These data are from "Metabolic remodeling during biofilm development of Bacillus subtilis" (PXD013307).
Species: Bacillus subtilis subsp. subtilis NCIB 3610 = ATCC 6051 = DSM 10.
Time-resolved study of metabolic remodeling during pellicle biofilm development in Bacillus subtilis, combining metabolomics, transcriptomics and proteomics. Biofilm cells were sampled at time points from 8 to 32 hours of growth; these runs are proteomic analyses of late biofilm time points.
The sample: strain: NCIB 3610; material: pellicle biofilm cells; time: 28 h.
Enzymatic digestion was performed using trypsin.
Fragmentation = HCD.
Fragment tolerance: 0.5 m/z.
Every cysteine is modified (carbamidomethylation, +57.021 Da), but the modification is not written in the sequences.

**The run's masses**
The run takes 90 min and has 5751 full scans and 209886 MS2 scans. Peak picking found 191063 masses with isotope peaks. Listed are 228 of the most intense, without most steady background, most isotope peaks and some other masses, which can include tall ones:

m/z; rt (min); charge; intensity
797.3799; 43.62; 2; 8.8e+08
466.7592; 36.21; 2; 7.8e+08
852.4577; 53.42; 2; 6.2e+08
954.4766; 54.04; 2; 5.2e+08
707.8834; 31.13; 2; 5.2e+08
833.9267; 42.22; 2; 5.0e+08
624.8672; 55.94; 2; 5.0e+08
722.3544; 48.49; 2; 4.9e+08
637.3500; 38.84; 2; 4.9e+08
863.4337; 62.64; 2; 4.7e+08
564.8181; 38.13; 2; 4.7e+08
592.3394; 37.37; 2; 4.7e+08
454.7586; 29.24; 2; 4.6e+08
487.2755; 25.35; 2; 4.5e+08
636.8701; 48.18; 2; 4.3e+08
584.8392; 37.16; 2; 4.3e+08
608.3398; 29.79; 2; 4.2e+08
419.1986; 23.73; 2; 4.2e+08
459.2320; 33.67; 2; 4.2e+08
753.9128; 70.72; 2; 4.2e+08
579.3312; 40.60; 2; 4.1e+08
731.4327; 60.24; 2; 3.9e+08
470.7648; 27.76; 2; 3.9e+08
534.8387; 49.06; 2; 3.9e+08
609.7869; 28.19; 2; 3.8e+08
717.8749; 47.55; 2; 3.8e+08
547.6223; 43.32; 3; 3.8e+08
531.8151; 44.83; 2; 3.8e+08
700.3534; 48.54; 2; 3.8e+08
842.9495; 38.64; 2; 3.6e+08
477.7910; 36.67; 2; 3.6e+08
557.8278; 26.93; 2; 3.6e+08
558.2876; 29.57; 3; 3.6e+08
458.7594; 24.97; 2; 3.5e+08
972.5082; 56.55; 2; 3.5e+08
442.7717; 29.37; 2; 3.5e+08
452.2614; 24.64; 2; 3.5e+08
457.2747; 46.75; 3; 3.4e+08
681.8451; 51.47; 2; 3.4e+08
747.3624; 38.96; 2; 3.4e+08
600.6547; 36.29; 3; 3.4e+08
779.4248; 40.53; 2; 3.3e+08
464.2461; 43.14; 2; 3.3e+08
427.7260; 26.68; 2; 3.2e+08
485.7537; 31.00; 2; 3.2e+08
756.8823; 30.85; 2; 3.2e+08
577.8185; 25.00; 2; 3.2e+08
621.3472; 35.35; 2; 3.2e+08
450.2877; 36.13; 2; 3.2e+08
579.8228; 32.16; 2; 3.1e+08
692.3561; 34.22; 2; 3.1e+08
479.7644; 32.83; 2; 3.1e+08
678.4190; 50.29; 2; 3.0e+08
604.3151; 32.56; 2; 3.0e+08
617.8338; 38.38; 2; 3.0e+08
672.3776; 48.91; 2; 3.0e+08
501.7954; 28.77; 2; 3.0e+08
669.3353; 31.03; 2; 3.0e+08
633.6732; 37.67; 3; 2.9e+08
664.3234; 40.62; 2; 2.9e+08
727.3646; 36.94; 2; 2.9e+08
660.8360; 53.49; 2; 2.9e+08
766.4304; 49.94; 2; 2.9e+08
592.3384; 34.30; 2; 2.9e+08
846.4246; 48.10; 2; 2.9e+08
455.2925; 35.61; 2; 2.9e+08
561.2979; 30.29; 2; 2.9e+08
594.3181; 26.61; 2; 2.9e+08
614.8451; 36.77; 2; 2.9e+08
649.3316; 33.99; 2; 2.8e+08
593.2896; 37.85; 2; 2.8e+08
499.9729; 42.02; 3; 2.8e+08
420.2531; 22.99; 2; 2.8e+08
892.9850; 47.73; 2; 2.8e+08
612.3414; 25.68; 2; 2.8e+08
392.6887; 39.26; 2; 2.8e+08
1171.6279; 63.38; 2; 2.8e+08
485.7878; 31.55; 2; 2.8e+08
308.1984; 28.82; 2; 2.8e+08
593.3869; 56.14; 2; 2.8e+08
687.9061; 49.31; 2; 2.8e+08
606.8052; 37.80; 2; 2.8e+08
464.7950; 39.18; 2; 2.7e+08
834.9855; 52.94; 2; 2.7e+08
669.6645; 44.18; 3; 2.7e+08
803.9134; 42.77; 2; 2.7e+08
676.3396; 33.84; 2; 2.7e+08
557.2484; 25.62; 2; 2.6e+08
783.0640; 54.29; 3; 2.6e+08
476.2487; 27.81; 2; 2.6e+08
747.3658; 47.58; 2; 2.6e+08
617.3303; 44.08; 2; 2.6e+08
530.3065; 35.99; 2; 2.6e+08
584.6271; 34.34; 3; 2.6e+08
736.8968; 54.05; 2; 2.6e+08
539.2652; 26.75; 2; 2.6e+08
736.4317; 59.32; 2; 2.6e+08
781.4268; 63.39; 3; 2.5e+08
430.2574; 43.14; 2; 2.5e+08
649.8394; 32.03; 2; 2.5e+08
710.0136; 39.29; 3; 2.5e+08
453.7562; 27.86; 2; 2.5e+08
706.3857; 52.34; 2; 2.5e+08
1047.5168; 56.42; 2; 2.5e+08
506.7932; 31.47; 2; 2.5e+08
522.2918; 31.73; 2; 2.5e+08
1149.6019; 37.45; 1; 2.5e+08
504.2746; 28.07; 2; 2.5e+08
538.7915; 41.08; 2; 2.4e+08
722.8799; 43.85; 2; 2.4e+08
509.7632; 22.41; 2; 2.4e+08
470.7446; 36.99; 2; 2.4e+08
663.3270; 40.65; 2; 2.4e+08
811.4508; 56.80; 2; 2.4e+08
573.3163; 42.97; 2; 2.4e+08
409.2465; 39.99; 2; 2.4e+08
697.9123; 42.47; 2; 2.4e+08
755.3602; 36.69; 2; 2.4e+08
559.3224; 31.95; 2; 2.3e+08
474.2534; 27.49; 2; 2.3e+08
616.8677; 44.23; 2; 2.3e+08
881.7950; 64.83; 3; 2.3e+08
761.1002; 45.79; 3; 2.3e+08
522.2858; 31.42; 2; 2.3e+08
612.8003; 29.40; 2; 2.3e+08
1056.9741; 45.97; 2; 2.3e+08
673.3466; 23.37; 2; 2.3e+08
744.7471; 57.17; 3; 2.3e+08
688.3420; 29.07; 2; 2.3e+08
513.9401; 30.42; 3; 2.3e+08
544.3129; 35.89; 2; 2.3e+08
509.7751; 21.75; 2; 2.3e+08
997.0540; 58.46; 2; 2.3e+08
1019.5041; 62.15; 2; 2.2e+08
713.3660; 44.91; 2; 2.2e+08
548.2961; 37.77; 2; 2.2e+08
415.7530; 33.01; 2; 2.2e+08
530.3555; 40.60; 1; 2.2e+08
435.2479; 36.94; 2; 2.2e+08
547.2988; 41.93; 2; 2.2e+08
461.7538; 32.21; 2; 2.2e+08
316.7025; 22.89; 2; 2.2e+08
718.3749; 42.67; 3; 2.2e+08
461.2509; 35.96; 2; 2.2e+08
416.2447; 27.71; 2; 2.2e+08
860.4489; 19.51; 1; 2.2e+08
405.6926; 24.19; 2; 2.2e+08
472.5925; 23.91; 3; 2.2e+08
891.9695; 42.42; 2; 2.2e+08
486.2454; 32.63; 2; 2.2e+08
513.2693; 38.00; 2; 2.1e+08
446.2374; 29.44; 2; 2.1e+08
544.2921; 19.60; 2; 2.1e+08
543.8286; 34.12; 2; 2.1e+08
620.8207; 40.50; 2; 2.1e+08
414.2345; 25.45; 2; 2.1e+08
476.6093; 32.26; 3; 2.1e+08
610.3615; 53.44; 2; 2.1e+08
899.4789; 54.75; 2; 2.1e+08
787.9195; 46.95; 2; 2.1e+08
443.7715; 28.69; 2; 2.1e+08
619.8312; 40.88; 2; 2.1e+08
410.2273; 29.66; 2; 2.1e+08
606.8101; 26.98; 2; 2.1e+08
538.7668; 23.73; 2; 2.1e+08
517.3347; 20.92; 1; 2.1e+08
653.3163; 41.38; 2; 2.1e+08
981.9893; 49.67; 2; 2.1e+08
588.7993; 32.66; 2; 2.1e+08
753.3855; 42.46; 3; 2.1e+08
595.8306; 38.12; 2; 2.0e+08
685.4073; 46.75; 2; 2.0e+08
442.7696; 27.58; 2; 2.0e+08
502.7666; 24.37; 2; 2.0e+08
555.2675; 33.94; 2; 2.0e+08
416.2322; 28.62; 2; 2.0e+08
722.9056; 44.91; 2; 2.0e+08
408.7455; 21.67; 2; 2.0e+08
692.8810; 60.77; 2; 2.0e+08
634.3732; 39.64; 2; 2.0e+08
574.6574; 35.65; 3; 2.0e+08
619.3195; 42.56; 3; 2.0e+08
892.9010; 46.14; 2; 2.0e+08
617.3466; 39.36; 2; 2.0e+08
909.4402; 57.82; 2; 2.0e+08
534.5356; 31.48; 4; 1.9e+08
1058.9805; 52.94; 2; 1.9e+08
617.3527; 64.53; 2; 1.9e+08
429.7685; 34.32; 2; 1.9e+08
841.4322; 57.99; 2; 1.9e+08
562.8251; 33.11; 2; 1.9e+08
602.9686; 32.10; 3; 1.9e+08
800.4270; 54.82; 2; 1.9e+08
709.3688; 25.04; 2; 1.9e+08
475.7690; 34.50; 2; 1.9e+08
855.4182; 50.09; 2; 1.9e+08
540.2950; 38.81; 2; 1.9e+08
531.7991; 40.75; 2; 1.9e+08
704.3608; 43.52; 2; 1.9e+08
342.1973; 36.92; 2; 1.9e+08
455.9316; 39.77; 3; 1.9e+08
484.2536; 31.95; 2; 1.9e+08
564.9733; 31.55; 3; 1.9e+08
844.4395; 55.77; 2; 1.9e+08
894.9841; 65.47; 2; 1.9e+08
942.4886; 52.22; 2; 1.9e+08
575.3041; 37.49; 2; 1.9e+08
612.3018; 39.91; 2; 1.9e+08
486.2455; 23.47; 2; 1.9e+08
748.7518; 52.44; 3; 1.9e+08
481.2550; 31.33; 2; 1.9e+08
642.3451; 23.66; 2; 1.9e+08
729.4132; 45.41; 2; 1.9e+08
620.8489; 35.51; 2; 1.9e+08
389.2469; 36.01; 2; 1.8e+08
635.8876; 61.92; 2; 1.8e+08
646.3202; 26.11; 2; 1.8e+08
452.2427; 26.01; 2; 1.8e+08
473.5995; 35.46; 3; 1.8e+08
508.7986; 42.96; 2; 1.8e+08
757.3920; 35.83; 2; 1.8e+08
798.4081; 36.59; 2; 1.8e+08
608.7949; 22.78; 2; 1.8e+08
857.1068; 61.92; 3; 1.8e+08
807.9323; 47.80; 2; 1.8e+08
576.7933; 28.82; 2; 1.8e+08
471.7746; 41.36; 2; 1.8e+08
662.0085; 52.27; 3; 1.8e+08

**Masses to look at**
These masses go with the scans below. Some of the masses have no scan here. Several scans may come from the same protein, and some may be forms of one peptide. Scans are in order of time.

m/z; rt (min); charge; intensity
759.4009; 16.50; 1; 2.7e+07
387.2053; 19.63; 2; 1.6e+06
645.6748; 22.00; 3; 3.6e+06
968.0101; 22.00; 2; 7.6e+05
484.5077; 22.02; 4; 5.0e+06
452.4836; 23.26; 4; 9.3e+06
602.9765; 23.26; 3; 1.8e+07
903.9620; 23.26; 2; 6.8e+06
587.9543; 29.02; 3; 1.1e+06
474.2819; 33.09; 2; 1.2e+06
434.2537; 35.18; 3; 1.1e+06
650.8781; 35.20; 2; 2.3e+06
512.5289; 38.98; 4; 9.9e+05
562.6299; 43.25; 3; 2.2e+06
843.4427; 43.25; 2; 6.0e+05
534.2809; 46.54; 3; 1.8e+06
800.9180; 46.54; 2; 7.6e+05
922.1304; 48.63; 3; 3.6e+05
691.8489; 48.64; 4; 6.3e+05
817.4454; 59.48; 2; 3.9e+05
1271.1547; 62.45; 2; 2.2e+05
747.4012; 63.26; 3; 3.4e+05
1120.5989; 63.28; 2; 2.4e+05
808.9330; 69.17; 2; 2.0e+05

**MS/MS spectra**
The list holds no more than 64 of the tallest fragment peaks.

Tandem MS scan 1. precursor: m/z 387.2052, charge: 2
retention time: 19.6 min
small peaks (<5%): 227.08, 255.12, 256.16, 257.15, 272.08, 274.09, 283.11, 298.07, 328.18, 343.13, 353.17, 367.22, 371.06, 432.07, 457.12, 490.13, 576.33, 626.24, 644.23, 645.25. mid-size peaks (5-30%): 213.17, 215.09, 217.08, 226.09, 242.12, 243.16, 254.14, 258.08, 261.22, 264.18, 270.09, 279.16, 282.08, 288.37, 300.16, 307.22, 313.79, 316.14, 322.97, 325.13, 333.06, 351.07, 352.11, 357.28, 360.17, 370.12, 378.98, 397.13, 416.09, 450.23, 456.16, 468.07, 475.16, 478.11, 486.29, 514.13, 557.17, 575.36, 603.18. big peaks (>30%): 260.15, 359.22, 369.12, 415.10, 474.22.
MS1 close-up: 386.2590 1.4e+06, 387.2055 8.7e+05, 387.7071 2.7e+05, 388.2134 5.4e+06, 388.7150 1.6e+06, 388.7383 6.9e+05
Top hit: EST[Dehydrated]DVIK
Confidence in the match: tentative, 55%
Next best: ES[Dehydrated]TDVIK - speculative, 30%
The site of the modification is ambiguous.
Source protein: Uncharacterized membrane protein YhaH (yhaH, O07516)
Matched peaks (first sequence):
b2+ 217.08
y2-H2O+ 242.12
y2+ 260.15
a3+ 272.08
b3-H2O+ 282.08
b3+ 300.16
y3+ 359.22
y3+ isotope 360.17
b4-H2O+ 397.13
b4+ 415.10
b4+ isotope 416.09
y4+ 474.22
y4+ isotope 475.16
b5+ 514.13
y6+ 644.23

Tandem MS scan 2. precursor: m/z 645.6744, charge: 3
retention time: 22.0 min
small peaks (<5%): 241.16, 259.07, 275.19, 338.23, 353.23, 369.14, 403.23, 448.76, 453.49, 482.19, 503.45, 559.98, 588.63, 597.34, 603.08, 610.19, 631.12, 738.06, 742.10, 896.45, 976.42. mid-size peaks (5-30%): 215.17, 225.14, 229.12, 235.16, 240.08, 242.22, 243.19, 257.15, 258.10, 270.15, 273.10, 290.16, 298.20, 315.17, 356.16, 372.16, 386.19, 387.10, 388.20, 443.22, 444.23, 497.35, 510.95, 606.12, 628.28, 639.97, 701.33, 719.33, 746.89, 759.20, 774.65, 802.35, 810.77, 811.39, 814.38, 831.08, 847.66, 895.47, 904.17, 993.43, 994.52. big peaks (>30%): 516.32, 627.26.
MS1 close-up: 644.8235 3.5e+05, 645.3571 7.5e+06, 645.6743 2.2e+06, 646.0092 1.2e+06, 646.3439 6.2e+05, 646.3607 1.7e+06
Top hit: KWQEEIKPHQQDLQK
Confidence in the match: firm, 99%
Source protein: Uncharacterized membrane protein YhaH (yhaH, O07516)
Matched peaks:
y2-H2O+ 257.15
y2-NH3+ 258.10
y2+ 275.19
b2-NH3+ 298.20
b2+ 315.17
y3+ 388.20
b3+ 443.22
y7++ 448.76
y8++ 497.35
precursor-H2O+++ 639.97
b5+ 701.33
y12++ 746.89
b12++ 774.65
b6+ 814.38
b13++ 831.08
y14++ 904.17
y8+ 993.43
y8+ isotope 994.52

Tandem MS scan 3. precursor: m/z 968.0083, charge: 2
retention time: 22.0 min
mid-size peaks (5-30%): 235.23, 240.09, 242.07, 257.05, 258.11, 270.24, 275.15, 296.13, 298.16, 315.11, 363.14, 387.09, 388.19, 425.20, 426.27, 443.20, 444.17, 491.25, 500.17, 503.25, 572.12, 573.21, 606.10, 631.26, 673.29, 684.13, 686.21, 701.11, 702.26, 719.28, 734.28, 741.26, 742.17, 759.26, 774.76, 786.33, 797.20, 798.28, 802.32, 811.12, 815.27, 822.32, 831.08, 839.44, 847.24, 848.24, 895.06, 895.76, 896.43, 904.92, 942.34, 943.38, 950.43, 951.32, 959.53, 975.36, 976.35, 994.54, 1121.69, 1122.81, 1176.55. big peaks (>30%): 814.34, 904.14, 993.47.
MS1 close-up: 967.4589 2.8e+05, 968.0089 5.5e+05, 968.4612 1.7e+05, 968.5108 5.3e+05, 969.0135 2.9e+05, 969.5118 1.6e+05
The same neutral mass as scan 2, in a different charge state and at about the same time. Recurring here: that scan's b2+, b3+, b6+, y2+, y3+, y8+ and y14++.
Top hit: KWQEEIKPHQQDLQK
Confidence in the match: firm, 99%
Source protein: Uncharacterized membrane protein YhaH (yhaH, O07516)
Matched peaks:
y2-H2O+ 257.05
y2-NH3+ 258.11
y2+ 275.15
b2-NH3+ 298.16
b2+ 315.11
y3+ 388.19
b3-H2O+ 425.20
b3+ 443.20
y4+ 503.25
b4+ 572.12
y5+ 631.26
a5+ 673.29
b5-NH3+ 684.13
y6+ 759.26
a6+ 786.33
b6-NH3+ 797.20
y13++ 811.12
b6+ 814.34
b6+ isotope 815.27
b14++ or y14-H2O++ 895.06
y7+ 896.43
y14++ 904.14
b7+ 942.34
b7+ isotope 943.38
y8-H2O+ 975.36
y8+ 993.47
y8+ isotope 994.54
y9+ 1121.69
y9+ isotope 1122.81
b9+ 1176.55

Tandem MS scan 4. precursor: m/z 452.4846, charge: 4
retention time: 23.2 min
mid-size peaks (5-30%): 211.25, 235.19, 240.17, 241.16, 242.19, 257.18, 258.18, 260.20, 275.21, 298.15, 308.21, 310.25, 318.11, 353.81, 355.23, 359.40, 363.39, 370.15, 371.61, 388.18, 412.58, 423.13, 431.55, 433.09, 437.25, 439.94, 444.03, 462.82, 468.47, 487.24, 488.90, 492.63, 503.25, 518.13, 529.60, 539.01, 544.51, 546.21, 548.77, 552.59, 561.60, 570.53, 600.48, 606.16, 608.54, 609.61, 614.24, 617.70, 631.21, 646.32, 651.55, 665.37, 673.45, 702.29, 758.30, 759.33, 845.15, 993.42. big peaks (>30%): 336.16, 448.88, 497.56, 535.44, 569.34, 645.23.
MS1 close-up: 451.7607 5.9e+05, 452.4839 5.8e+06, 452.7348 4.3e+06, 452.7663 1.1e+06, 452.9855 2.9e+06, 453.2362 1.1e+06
Compared with scan 2, this peptide measures about 128.09 Da lighter. Shared peaks include scan 2's y2+, y3+, y7++, y8+ and y8++.
Top hit: WQEEIKPHQQDLQK
Confidence in the match: firm, 99%
Source protein: Uncharacterized membrane protein YhaH (yhaH, O07516)
Matched peaks:
y2-H2O+ 257.18
y2-NH3+ 258.18
y2+ 275.21
b2-NH3+ 298.15
y3+ 388.18
y7++ 448.88
y8++ 497.56
y4+ 503.25
y9++ 561.60
y5+ 631.21
y8+ 993.42

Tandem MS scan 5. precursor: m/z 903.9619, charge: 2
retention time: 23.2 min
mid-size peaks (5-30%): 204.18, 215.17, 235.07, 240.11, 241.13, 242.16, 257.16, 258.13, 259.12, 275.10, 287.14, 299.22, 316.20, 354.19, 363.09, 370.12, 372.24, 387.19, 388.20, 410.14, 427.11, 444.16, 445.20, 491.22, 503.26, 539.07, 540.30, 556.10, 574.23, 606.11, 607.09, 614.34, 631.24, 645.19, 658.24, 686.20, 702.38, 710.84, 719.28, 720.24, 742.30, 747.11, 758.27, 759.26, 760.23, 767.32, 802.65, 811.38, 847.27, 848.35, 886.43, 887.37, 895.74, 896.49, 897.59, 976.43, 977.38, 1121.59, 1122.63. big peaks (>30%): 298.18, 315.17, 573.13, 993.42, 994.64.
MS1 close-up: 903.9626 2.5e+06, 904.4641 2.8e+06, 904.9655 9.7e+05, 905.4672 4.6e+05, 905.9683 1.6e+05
The same neutral mass as scan 4, in a different charge state and at about the same time. Shared peaks include that scan's y2+, y3+, y4+, y5+ and y8+.
Top hit: WQEEIKPHQQDLQK
Confidence in the match: firm, 99%
Source protein: Uncharacterized membrane protein YhaH (yhaH, O07516)
Matched peaks:
y2-H2O+ 257.16
y2-NH3+ 258.13
y2+ 275.10
a2+ 287.14
b2-NH3+ 298.18
b2+ 315.17
y3-H2O+ 370.12
y3+ 388.20
b3-NH3+ 427.11
b3+ 444.16
y4+ 503.26
b4-NH3+ 556.10
b4+ 573.13
y5+ 631.24
a5+ 658.24
b5+ 686.20
y6-NH3+ 742.30
y6+ 759.26
y7+ 896.49
y8-NH3+ 976.43
y8-NH3+ isotope 977.38
y8+ 993.42
y9+ 1121.59

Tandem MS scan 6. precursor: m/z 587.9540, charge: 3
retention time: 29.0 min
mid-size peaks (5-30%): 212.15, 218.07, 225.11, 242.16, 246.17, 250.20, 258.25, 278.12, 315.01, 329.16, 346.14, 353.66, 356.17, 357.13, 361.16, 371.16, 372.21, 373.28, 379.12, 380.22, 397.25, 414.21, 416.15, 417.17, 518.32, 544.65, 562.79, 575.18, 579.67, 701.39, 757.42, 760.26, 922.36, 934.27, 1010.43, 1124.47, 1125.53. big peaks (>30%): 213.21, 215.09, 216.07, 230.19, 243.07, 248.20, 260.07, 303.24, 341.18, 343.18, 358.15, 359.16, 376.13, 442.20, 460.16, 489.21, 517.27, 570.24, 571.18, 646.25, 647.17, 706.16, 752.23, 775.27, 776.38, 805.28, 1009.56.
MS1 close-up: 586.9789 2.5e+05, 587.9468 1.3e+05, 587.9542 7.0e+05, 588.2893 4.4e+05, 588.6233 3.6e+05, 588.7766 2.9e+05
Top hit: MKTNYDSFEETIKR
Confidence in the match: firm, 99%
Source protein: Uncharacterized membrane protein YhaH (yhaH, O07516)
Matched peaks:
b2+ 260.07
y2+ 303.24
b3+ 361.16
y3+ 416.15
y4+ 517.27
y4+ isotope 518.32
y9++ 562.79
y5+ 646.25
y11++ 701.39
y12++ 752.23
y6-H2O+ 757.42
y6+ 775.27
y7+ 922.36
y8+ 1009.56
y8+ isotope 1010.43
y9+ 1124.47

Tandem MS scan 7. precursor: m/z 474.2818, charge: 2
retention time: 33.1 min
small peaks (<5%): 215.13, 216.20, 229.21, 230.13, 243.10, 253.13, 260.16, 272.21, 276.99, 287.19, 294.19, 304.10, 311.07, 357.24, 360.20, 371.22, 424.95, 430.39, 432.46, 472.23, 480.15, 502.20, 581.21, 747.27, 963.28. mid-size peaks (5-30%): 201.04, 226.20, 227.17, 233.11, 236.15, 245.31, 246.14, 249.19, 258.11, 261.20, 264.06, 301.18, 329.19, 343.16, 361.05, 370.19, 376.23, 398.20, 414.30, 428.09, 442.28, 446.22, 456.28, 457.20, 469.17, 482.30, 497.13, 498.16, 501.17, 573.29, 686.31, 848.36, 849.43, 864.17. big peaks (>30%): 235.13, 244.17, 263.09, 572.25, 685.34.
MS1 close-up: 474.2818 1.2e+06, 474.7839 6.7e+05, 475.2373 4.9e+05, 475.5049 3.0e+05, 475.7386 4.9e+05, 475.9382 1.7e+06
Top hit: VYIASGLPK
Confidence in the match: firm, 99%
Source protein: Ribosomal RNA small subunit methyltransferase E (rsmE, P54461)
Matched peaks:
a2+ 235.13
y2+ 244.17
b2+ 263.09
y7++ 343.16
y3+ 357.24
b3+ 376.23
y4+ 414.30
y5+ 501.17
y5+ isotope 502.20
y6+ 572.25
y6+ isotope 573.29
y7+ 685.34
y8+ 848.36
y8+ isotope 849.43

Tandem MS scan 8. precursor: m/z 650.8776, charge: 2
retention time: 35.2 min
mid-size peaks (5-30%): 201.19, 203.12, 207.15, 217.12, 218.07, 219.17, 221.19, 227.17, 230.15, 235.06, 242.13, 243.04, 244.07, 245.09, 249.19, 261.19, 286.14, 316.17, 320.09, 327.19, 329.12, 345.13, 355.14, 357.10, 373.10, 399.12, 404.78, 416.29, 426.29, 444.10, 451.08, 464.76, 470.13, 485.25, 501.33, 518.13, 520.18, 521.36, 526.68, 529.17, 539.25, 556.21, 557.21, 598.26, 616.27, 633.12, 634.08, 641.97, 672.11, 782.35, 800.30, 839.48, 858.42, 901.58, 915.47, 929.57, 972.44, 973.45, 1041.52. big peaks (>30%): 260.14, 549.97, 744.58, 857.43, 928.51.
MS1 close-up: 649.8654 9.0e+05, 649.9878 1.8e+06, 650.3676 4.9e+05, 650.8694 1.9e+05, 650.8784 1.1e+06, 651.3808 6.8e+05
Top hit: SDGLALKDQLIK
Confidence in the match: firm, 99%
Source protein: Uncharacterized membrane protein YhaH (yhaH, O07516)
Matched peaks:
b2+ 203.12
y2-H2O+ or b3-H2O+ 242.13
y2+ 260.14
a4+ 345.13
b4-H2O+ or y3-H2O+ 355.14
b4+ or y3+ 373.10
b5+ 444.10
y8++ or b9++ 464.76
y4+ 501.33
y9++ or b10++ 521.36
b6-H2O+ 539.25
y10++ 549.97
b6+ 557.21
y5-H2O+ or y11-H2O++ 598.26
y5+ 616.27
precursor-H2O++ 641.97
y6+ 744.58
b8-H2O+ 782.35
b8+ 800.30
y7-H2O+ 839.48
y7+ 857.43
y7+ isotope 858.42
y8+ 928.51
y8+ isotope 929.57
b10+ or y9+ 1041.52

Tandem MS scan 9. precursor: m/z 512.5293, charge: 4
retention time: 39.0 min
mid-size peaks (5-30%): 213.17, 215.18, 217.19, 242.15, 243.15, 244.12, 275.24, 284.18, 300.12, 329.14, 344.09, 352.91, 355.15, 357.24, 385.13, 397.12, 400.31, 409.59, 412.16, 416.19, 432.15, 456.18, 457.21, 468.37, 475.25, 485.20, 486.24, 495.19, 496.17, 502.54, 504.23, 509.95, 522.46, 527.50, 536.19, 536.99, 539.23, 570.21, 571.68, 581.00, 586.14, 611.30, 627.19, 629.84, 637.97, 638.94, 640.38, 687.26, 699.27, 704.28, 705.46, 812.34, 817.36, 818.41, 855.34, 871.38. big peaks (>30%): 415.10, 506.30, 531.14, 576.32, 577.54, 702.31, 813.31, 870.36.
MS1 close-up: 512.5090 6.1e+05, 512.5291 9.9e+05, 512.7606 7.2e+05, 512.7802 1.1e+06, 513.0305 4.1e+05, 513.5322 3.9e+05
Top hit: ESTDVIKDVGGELQTSIKK
Confidence in the match: firm, 99%
Source protein: Uncharacterized membrane protein YhaH (yhaH, O07516)
Matched peaks:
y2+ 275.24
b4-H2O+ 415.10
b4-H2O+ isotope 416.19
y4+ 475.25
y9++ 502.54
y14+++ 506.30
y10++ 531.14
y5+ 576.32
y16+++ 577.54
y12++ 637.97
y13++ 702.31
y6+ 704.28
y7+ 817.36
b8-H2O+ 870.36
b8-H2O+ isotope 871.38

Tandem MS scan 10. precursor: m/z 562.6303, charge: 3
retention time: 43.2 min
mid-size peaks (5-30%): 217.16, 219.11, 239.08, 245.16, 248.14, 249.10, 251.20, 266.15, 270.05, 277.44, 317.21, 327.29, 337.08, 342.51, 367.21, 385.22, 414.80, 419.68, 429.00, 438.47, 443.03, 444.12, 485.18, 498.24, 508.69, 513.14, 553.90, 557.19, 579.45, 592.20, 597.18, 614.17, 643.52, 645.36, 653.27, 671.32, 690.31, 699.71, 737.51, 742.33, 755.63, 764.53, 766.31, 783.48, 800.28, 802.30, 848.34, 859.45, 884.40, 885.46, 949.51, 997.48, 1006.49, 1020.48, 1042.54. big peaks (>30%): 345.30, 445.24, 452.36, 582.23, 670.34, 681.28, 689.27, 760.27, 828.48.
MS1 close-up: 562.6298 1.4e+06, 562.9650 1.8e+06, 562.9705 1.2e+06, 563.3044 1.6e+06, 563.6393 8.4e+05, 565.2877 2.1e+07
Top hit: GTELGAHAFIPFQAAR
Confidence in the match: firm, 99%
Source protein: Ribosomal RNA small subunit methyltransferase E (rsmE, P54461)
Matched peaks:
b3-H2O+ 270.05
y3+ 317.21
y6++ 345.30
y4+ 445.24
y10++ 579.45
y5+ 592.20
y12++ 643.52
y6+ 689.27
y6+ isotope 690.31
y14++ 764.53
y7+ 802.30
b9+ 884.40
b9+ isotope 885.46
y8+ 949.51
b10+ 997.48
y9+ 1020.48

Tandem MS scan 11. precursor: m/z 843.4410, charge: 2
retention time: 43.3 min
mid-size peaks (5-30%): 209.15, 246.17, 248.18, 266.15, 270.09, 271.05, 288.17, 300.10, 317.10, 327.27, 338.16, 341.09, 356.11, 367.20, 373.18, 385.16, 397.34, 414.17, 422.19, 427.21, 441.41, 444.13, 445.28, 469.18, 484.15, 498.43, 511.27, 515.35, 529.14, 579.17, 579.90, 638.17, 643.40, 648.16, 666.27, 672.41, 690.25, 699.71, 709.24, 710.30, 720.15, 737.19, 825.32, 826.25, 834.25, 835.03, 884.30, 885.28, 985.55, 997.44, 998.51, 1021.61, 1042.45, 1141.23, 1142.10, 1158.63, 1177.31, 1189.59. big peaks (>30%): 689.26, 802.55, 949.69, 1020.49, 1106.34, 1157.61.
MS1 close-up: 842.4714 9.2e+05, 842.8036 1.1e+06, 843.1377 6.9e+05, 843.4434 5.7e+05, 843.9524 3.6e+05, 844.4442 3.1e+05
Same neutral mass as scan 10, at another charge and at about the same time. The peaks in common include scan 10's y3+, y4+, y6+, y7+, y8+, y9+, y10++ and y12++.
Top hit: GTELGAHAFIPFQAAR
Confidence in the match: firm, 99%
Source protein: Ribosomal RNA small subunit methyltransferase E (rsmE, P54461)
Matched peaks:
y2+ 246.17
b3-H2O+ 270.09
b3+ 288.17
y3-NH3+ 300.10
y3+ 317.10
a4+ 373.18
y4-H2O+ 427.21
y4+ 445.28
b6-H2O+ 511.27
b6+ 529.14
y10++ 579.17
a7+ 638.17
y12++ 643.40
b7-H2O+ 648.16
b7+ 666.27
y6-NH3+ 672.41
y6+ 689.26
y6+ isotope 690.25
b8+ 737.19
y7+ 802.55
precursor-H2O++ 834.25
b9+ 884.30
b9+ isotope 885.28
y8+ 949.69
b10+ 997.44
b10+ isotope 998.51
y9+ 1020.49
y9+ isotope 1021.61
y10+ 1157.61
y10+ isotope 1158.63

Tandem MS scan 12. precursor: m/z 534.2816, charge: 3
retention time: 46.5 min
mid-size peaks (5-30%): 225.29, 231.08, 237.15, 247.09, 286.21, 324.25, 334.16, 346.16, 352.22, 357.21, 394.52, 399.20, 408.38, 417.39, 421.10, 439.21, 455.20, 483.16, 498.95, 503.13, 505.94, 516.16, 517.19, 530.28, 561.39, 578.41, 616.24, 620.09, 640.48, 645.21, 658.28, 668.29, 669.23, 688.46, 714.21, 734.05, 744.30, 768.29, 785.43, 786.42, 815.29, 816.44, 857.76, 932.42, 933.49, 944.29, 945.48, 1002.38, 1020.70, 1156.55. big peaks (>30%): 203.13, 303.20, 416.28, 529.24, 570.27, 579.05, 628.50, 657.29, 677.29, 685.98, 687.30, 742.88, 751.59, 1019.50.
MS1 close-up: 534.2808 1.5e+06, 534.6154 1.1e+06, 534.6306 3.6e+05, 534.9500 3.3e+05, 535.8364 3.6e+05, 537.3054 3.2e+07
Top hit: VMDVHSFQQLLQR
Confidence in the match: firm, 99%
Source protein: Ribosomal RNA small subunit methyltransferase E (rsmE, P54461)
Matched peaks:
a2+ 203.13
b2+ 231.08
y2-NH3+ 286.21
y2+ 303.20
b3+ 346.16
y3-NH3+ 399.20
y3+ 416.28
y3+ isotope 417.39
y4+ 529.24
y4+ isotope 530.28
y9++ 579.05
y10++ 628.50
y5+ 657.29
y5+ isotope 658.28
y11++ 685.98
b12++ 714.21
y12++ 751.59
y6+ 785.43
y7+ 932.42
y7+ isotope 933.49
b8+ 944.29
b8+ isotope 945.48
y8+ 1019.50
y9+ 1156.55

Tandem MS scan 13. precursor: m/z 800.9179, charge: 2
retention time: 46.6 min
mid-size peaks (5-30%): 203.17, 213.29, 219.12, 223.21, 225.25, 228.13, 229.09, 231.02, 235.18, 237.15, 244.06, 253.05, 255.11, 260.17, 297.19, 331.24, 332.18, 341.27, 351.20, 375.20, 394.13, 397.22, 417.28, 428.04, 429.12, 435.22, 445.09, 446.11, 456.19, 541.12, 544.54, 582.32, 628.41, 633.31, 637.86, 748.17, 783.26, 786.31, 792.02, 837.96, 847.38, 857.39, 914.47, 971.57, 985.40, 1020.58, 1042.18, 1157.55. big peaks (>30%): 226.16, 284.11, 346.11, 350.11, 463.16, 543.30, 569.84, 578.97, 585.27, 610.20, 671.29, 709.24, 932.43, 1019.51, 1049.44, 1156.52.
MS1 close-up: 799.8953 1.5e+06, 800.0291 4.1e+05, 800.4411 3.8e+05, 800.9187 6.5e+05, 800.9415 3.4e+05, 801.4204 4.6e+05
Same neutral mass as scan 12, at another charge and at about the same time. The peaks in common include scan 12's b2+, b3+, y7+, y8+, y9+, y9++ and y10++.
Top hit: VMDVHSFQQLLQR
Confidence in the match: good, 90%
Source protein: Ribosomal RNA small subunit methyltransferase E (rsmE, P54461)
Matched peaks:
a2+ 203.17
b2+ 231.02
b3+ 346.11
a4+ 417.28
b4+ 445.09
y9++ 578.97
b5+ 582.32
y10++ 628.41
precursor-H2O++ 792.02
y7+ 932.43
y8+ 1019.51
y8+ isotope 1020.58
y9+ 1156.52
y9+ isotope 1157.55

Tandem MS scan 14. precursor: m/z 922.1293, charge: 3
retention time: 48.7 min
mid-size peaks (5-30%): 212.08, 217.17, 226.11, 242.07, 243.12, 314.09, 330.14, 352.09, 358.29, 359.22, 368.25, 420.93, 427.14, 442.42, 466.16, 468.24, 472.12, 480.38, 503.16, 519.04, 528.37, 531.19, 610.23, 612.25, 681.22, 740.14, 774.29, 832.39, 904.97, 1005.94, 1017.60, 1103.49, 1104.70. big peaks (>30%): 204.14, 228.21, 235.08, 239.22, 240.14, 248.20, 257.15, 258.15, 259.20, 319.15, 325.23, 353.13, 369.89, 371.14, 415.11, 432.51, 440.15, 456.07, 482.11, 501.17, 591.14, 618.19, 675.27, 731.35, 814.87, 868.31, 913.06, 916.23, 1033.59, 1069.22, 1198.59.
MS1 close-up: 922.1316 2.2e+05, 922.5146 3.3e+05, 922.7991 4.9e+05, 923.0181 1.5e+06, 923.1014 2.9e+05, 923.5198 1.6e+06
Top hit: QQIEEAPTFSITGEEVHHIVNVMR
Confidence in the match: good, 90%
Source protein: Ribosomal RNA small subunit methyltransferase E (rsmE, P54461)
Matched peaks:
b2+ 257.15
b3-H2O+ 352.09
b3+ 369.89
y4-H2O+ 501.17
y8++ 503.16
y4+ 519.04
b5-H2O+ 610.23
y5+ 618.19
b6-H2O+ 681.22
y6+ 731.35
y7+ 868.31
precursor-H2O+++ 916.23
b18++ 1017.60
y18++ 1033.59
y19++ 1069.22
a10+ 1103.49
y21++ 1198.59

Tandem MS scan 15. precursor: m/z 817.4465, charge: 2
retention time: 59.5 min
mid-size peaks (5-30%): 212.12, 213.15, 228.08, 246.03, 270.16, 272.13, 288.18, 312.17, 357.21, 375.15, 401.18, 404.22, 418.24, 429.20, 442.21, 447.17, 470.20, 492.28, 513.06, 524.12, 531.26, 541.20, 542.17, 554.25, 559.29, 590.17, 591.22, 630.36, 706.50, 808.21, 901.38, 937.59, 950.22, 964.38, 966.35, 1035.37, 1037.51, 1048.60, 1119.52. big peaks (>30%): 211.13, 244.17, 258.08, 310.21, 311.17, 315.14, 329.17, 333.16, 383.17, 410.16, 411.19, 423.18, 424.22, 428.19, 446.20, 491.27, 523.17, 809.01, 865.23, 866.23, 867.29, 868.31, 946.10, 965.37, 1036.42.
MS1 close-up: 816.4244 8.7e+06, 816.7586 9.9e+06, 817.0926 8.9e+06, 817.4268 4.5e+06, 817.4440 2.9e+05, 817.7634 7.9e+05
Top hit: QGEISAFSAIVSSLPK
Confidence in the match: firm, 99%
Source protein: Ribosomal RNA small subunit methyltransferase E (rsmE, P54461)
Matched peaks:
y2+ 244.17
b3+ 315.14
y3+ 357.21
b4-H2O+ 410.16
b4+ 428.19
b4+ isotope 429.20
y5+ 531.26
y6+ 630.36
y9+ 901.38
y10+ 1048.60
y11+ 1119.52

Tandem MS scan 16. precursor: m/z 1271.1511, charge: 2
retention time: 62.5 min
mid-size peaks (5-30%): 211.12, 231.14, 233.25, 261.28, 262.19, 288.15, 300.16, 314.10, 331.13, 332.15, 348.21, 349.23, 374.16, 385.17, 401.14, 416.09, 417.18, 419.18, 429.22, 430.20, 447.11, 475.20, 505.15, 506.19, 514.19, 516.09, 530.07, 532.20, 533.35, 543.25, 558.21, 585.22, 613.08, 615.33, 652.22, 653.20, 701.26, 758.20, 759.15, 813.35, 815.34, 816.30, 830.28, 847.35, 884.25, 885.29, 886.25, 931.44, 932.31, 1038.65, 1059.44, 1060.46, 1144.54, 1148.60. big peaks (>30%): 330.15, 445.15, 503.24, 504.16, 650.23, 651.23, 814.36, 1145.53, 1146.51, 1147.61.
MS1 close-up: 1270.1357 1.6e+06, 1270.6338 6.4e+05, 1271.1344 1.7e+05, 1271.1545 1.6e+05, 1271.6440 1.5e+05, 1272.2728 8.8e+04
Top hit: TETAPLYALSAISYQTELLRGDQ selected as M+1
Confidence in the match: good, 90%
Source protein: Ribosomal RNA small subunit methyltransferase E (rsmE, P54461)
Matched peaks:
b2+ 231.14
b3-H2O+ 314.10
b4-H2O+ 385.17
y4+ 475.20
y6+ 701.26
y7-NH3+ 813.35
y7+ 830.28
b8+ 847.35
y8+ 931.44
y9+ 1059.44

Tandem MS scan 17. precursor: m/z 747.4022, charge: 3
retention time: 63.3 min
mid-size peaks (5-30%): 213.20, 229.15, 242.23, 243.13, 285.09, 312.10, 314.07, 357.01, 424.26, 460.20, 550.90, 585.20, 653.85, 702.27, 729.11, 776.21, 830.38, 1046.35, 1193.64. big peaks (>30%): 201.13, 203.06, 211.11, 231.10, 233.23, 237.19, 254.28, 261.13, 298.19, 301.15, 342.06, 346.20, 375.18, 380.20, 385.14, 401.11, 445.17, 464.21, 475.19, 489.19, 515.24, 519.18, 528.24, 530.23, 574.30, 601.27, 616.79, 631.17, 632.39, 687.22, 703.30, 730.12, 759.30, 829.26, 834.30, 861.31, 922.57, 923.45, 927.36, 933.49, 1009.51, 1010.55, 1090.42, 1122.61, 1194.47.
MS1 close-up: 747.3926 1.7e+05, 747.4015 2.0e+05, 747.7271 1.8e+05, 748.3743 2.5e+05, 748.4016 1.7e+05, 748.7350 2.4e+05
Top hit: TETAPLYALSAISYQTELLR
Confidence in the match: firm, 99%
Source protein: Ribosomal RNA small subunit methyltransferase E (rsmE, P54461)
Matched peaks:
a2+ 203.06
b2+ 231.10
b3-H2O+ 314.07
y3+ 401.11
b8++ 424.26
y4+ 530.23
b11-H2O++ 550.90
a6+ 585.20
b12++ 616.79
y5+ 631.17
y6+ 759.30
b7+ 776.21
y7+ 922.57
y7+ isotope 923.45
y8+ 1009.51
y8+ isotope 1010.55
y9+ 1122.61
y10+ 1193.64

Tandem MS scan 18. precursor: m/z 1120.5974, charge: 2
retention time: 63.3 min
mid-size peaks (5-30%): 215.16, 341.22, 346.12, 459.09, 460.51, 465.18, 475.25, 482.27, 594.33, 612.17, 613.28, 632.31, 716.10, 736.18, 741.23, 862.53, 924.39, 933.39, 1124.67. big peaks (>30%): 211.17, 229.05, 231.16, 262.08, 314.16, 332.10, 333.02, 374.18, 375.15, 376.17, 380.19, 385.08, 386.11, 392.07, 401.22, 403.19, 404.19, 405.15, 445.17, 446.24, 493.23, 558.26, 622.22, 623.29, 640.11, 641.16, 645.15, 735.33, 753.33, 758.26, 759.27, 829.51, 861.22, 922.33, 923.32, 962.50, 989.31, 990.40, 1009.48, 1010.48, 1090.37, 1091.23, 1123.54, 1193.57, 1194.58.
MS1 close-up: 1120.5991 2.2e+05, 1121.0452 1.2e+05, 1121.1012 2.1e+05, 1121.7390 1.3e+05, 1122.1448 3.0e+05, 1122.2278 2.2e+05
Same neutral mass as scan 17, in a different charge state and at about the same time. Recurring here: scan 17's b2+, y3+, y6+, y7+, y8+ and y10+.
Top hit: TETAPLYALSAISYQTELLR
Confidence in the match: firm, 99%
Source protein: Ribosomal RNA small subunit methyltransferase E (rsmE, P54461)
Matched peaks:
b2+ 231.16
b3-H2O+ 314.16
b3+ 332.10
b4-H2O+ 385.08
y3+ 401.22
b4+ 403.19
b5-H2O+ 482.27
b7-H2O+ 758.26
y6+ 759.27
y7+ 922.33
y8+ 1009.48
y10+ 1193.57

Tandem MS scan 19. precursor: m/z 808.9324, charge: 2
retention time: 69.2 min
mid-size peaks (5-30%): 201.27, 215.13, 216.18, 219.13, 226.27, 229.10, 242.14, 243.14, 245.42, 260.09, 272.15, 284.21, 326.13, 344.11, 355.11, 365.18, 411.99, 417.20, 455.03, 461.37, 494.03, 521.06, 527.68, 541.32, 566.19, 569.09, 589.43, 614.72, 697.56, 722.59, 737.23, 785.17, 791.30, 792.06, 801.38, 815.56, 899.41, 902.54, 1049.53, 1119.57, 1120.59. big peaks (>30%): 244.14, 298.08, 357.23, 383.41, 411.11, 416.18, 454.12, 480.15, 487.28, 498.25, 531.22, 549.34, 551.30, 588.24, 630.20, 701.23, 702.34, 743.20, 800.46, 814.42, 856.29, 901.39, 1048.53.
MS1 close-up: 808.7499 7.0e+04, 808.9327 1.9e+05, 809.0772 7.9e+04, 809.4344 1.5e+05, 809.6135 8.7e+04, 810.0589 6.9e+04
Compared with scan 15, the neutral mass is about 17.03 Da lighter. Shared peaks include scan 15's y2+, y3+, y5+, y6+, y9+, y10+ and y11+. Shifted by that mass: that scan's b3+ to 298.08, b4+ to 411.11.
Top hit: [Gln->pyro-Glu]-QGEISAFSAIVSSLPK
Confidence in the match: firm, 99%
Source protein: Ribosomal RNA small subunit methyltransferase E (rsmE, P54461)
Matched peaks:
y2+ 244.14
b3+ 298.08
y3+ 357.23
b4+ 411.11
b5-H2O+ 480.15
b5+ 498.25
y5+ 531.22
b6+ 569.09
y6+ 630.20
y8+ 814.42
y8+ isotope 815.56
b9-H2O+ 856.29
y9+ 901.39
y9+ isotope 902.54
y10+ 1048.53
y10+ isotope 1049.53
y11+ 1119.57

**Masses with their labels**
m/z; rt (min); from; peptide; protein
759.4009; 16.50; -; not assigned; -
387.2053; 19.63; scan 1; EST[Dehydrated]DVIK (site uncertain); yhaH
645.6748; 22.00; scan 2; KWQEEIKPHQQDLQK; yhaH
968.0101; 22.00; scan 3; KWQEEIKPHQQDLQK; yhaH
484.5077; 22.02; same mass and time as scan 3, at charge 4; KWQEEIKPHQQDLQK; yhaH
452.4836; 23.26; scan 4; WQEEIKPHQQDLQK; yhaH
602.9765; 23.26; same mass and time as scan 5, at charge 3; WQEEIKPHQQDLQK; yhaH
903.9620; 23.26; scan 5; WQEEIKPHQQDLQK; yhaH
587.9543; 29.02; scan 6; MKTNYDSFEETIKR; yhaH
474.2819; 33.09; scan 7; VYIASGLPK; rsmE
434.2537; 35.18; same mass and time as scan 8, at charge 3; SDGLALKDQLIK; yhaH
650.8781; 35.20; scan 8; SDGLALKDQLIK; yhaH
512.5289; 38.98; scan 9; ESTDVIKDVGGELQTSIKK; yhaH
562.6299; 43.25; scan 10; GTELGAHAFIPFQAAR; rsmE
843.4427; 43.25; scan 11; GTELGAHAFIPFQAAR; rsmE
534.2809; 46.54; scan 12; VMDVHSFQQLLQR; rsmE
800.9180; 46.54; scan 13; VMDVHSFQQLLQR; rsmE
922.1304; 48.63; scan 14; QQIEEAPTFSITGEEVHHIVNVMR; rsmE
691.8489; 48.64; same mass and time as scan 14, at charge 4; QQIEEAPTFSITGEEVHHIVNVMR; rsmE
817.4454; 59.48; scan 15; QGEISAFSAIVSSLPK; rsmE
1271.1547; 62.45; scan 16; TETAPLYALSAISYQTELLRGDQ selected as M+1; rsmE
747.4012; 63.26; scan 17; TETAPLYALSAISYQTELLR; rsmE
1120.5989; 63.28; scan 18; TETAPLYALSAISYQTELLR; rsmE
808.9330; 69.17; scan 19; [Gln->pyro-Glu]-QGEISAFSAIVSSLPK; rsmE

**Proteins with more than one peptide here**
- Scans 1, 2, 3, 4, 5, 6, 8 and 9: 6 peptides of Uncharacterized membrane protein YhaH (yhaH, O07516). These scans cover residues 37-50, 53-64 and 68-100 of its 118 residues.
- Scans 7, 10, 11, 12, 13, 14, 15, 16, 17, 18 and 19: 7 peptides of Ribosomal RNA small subunit methyltransferase E (rsmE, P54461). These scans cover residues 11-34, 81-89, 100-115, 151-163, 180-195 and 234-256 of its 256 residues.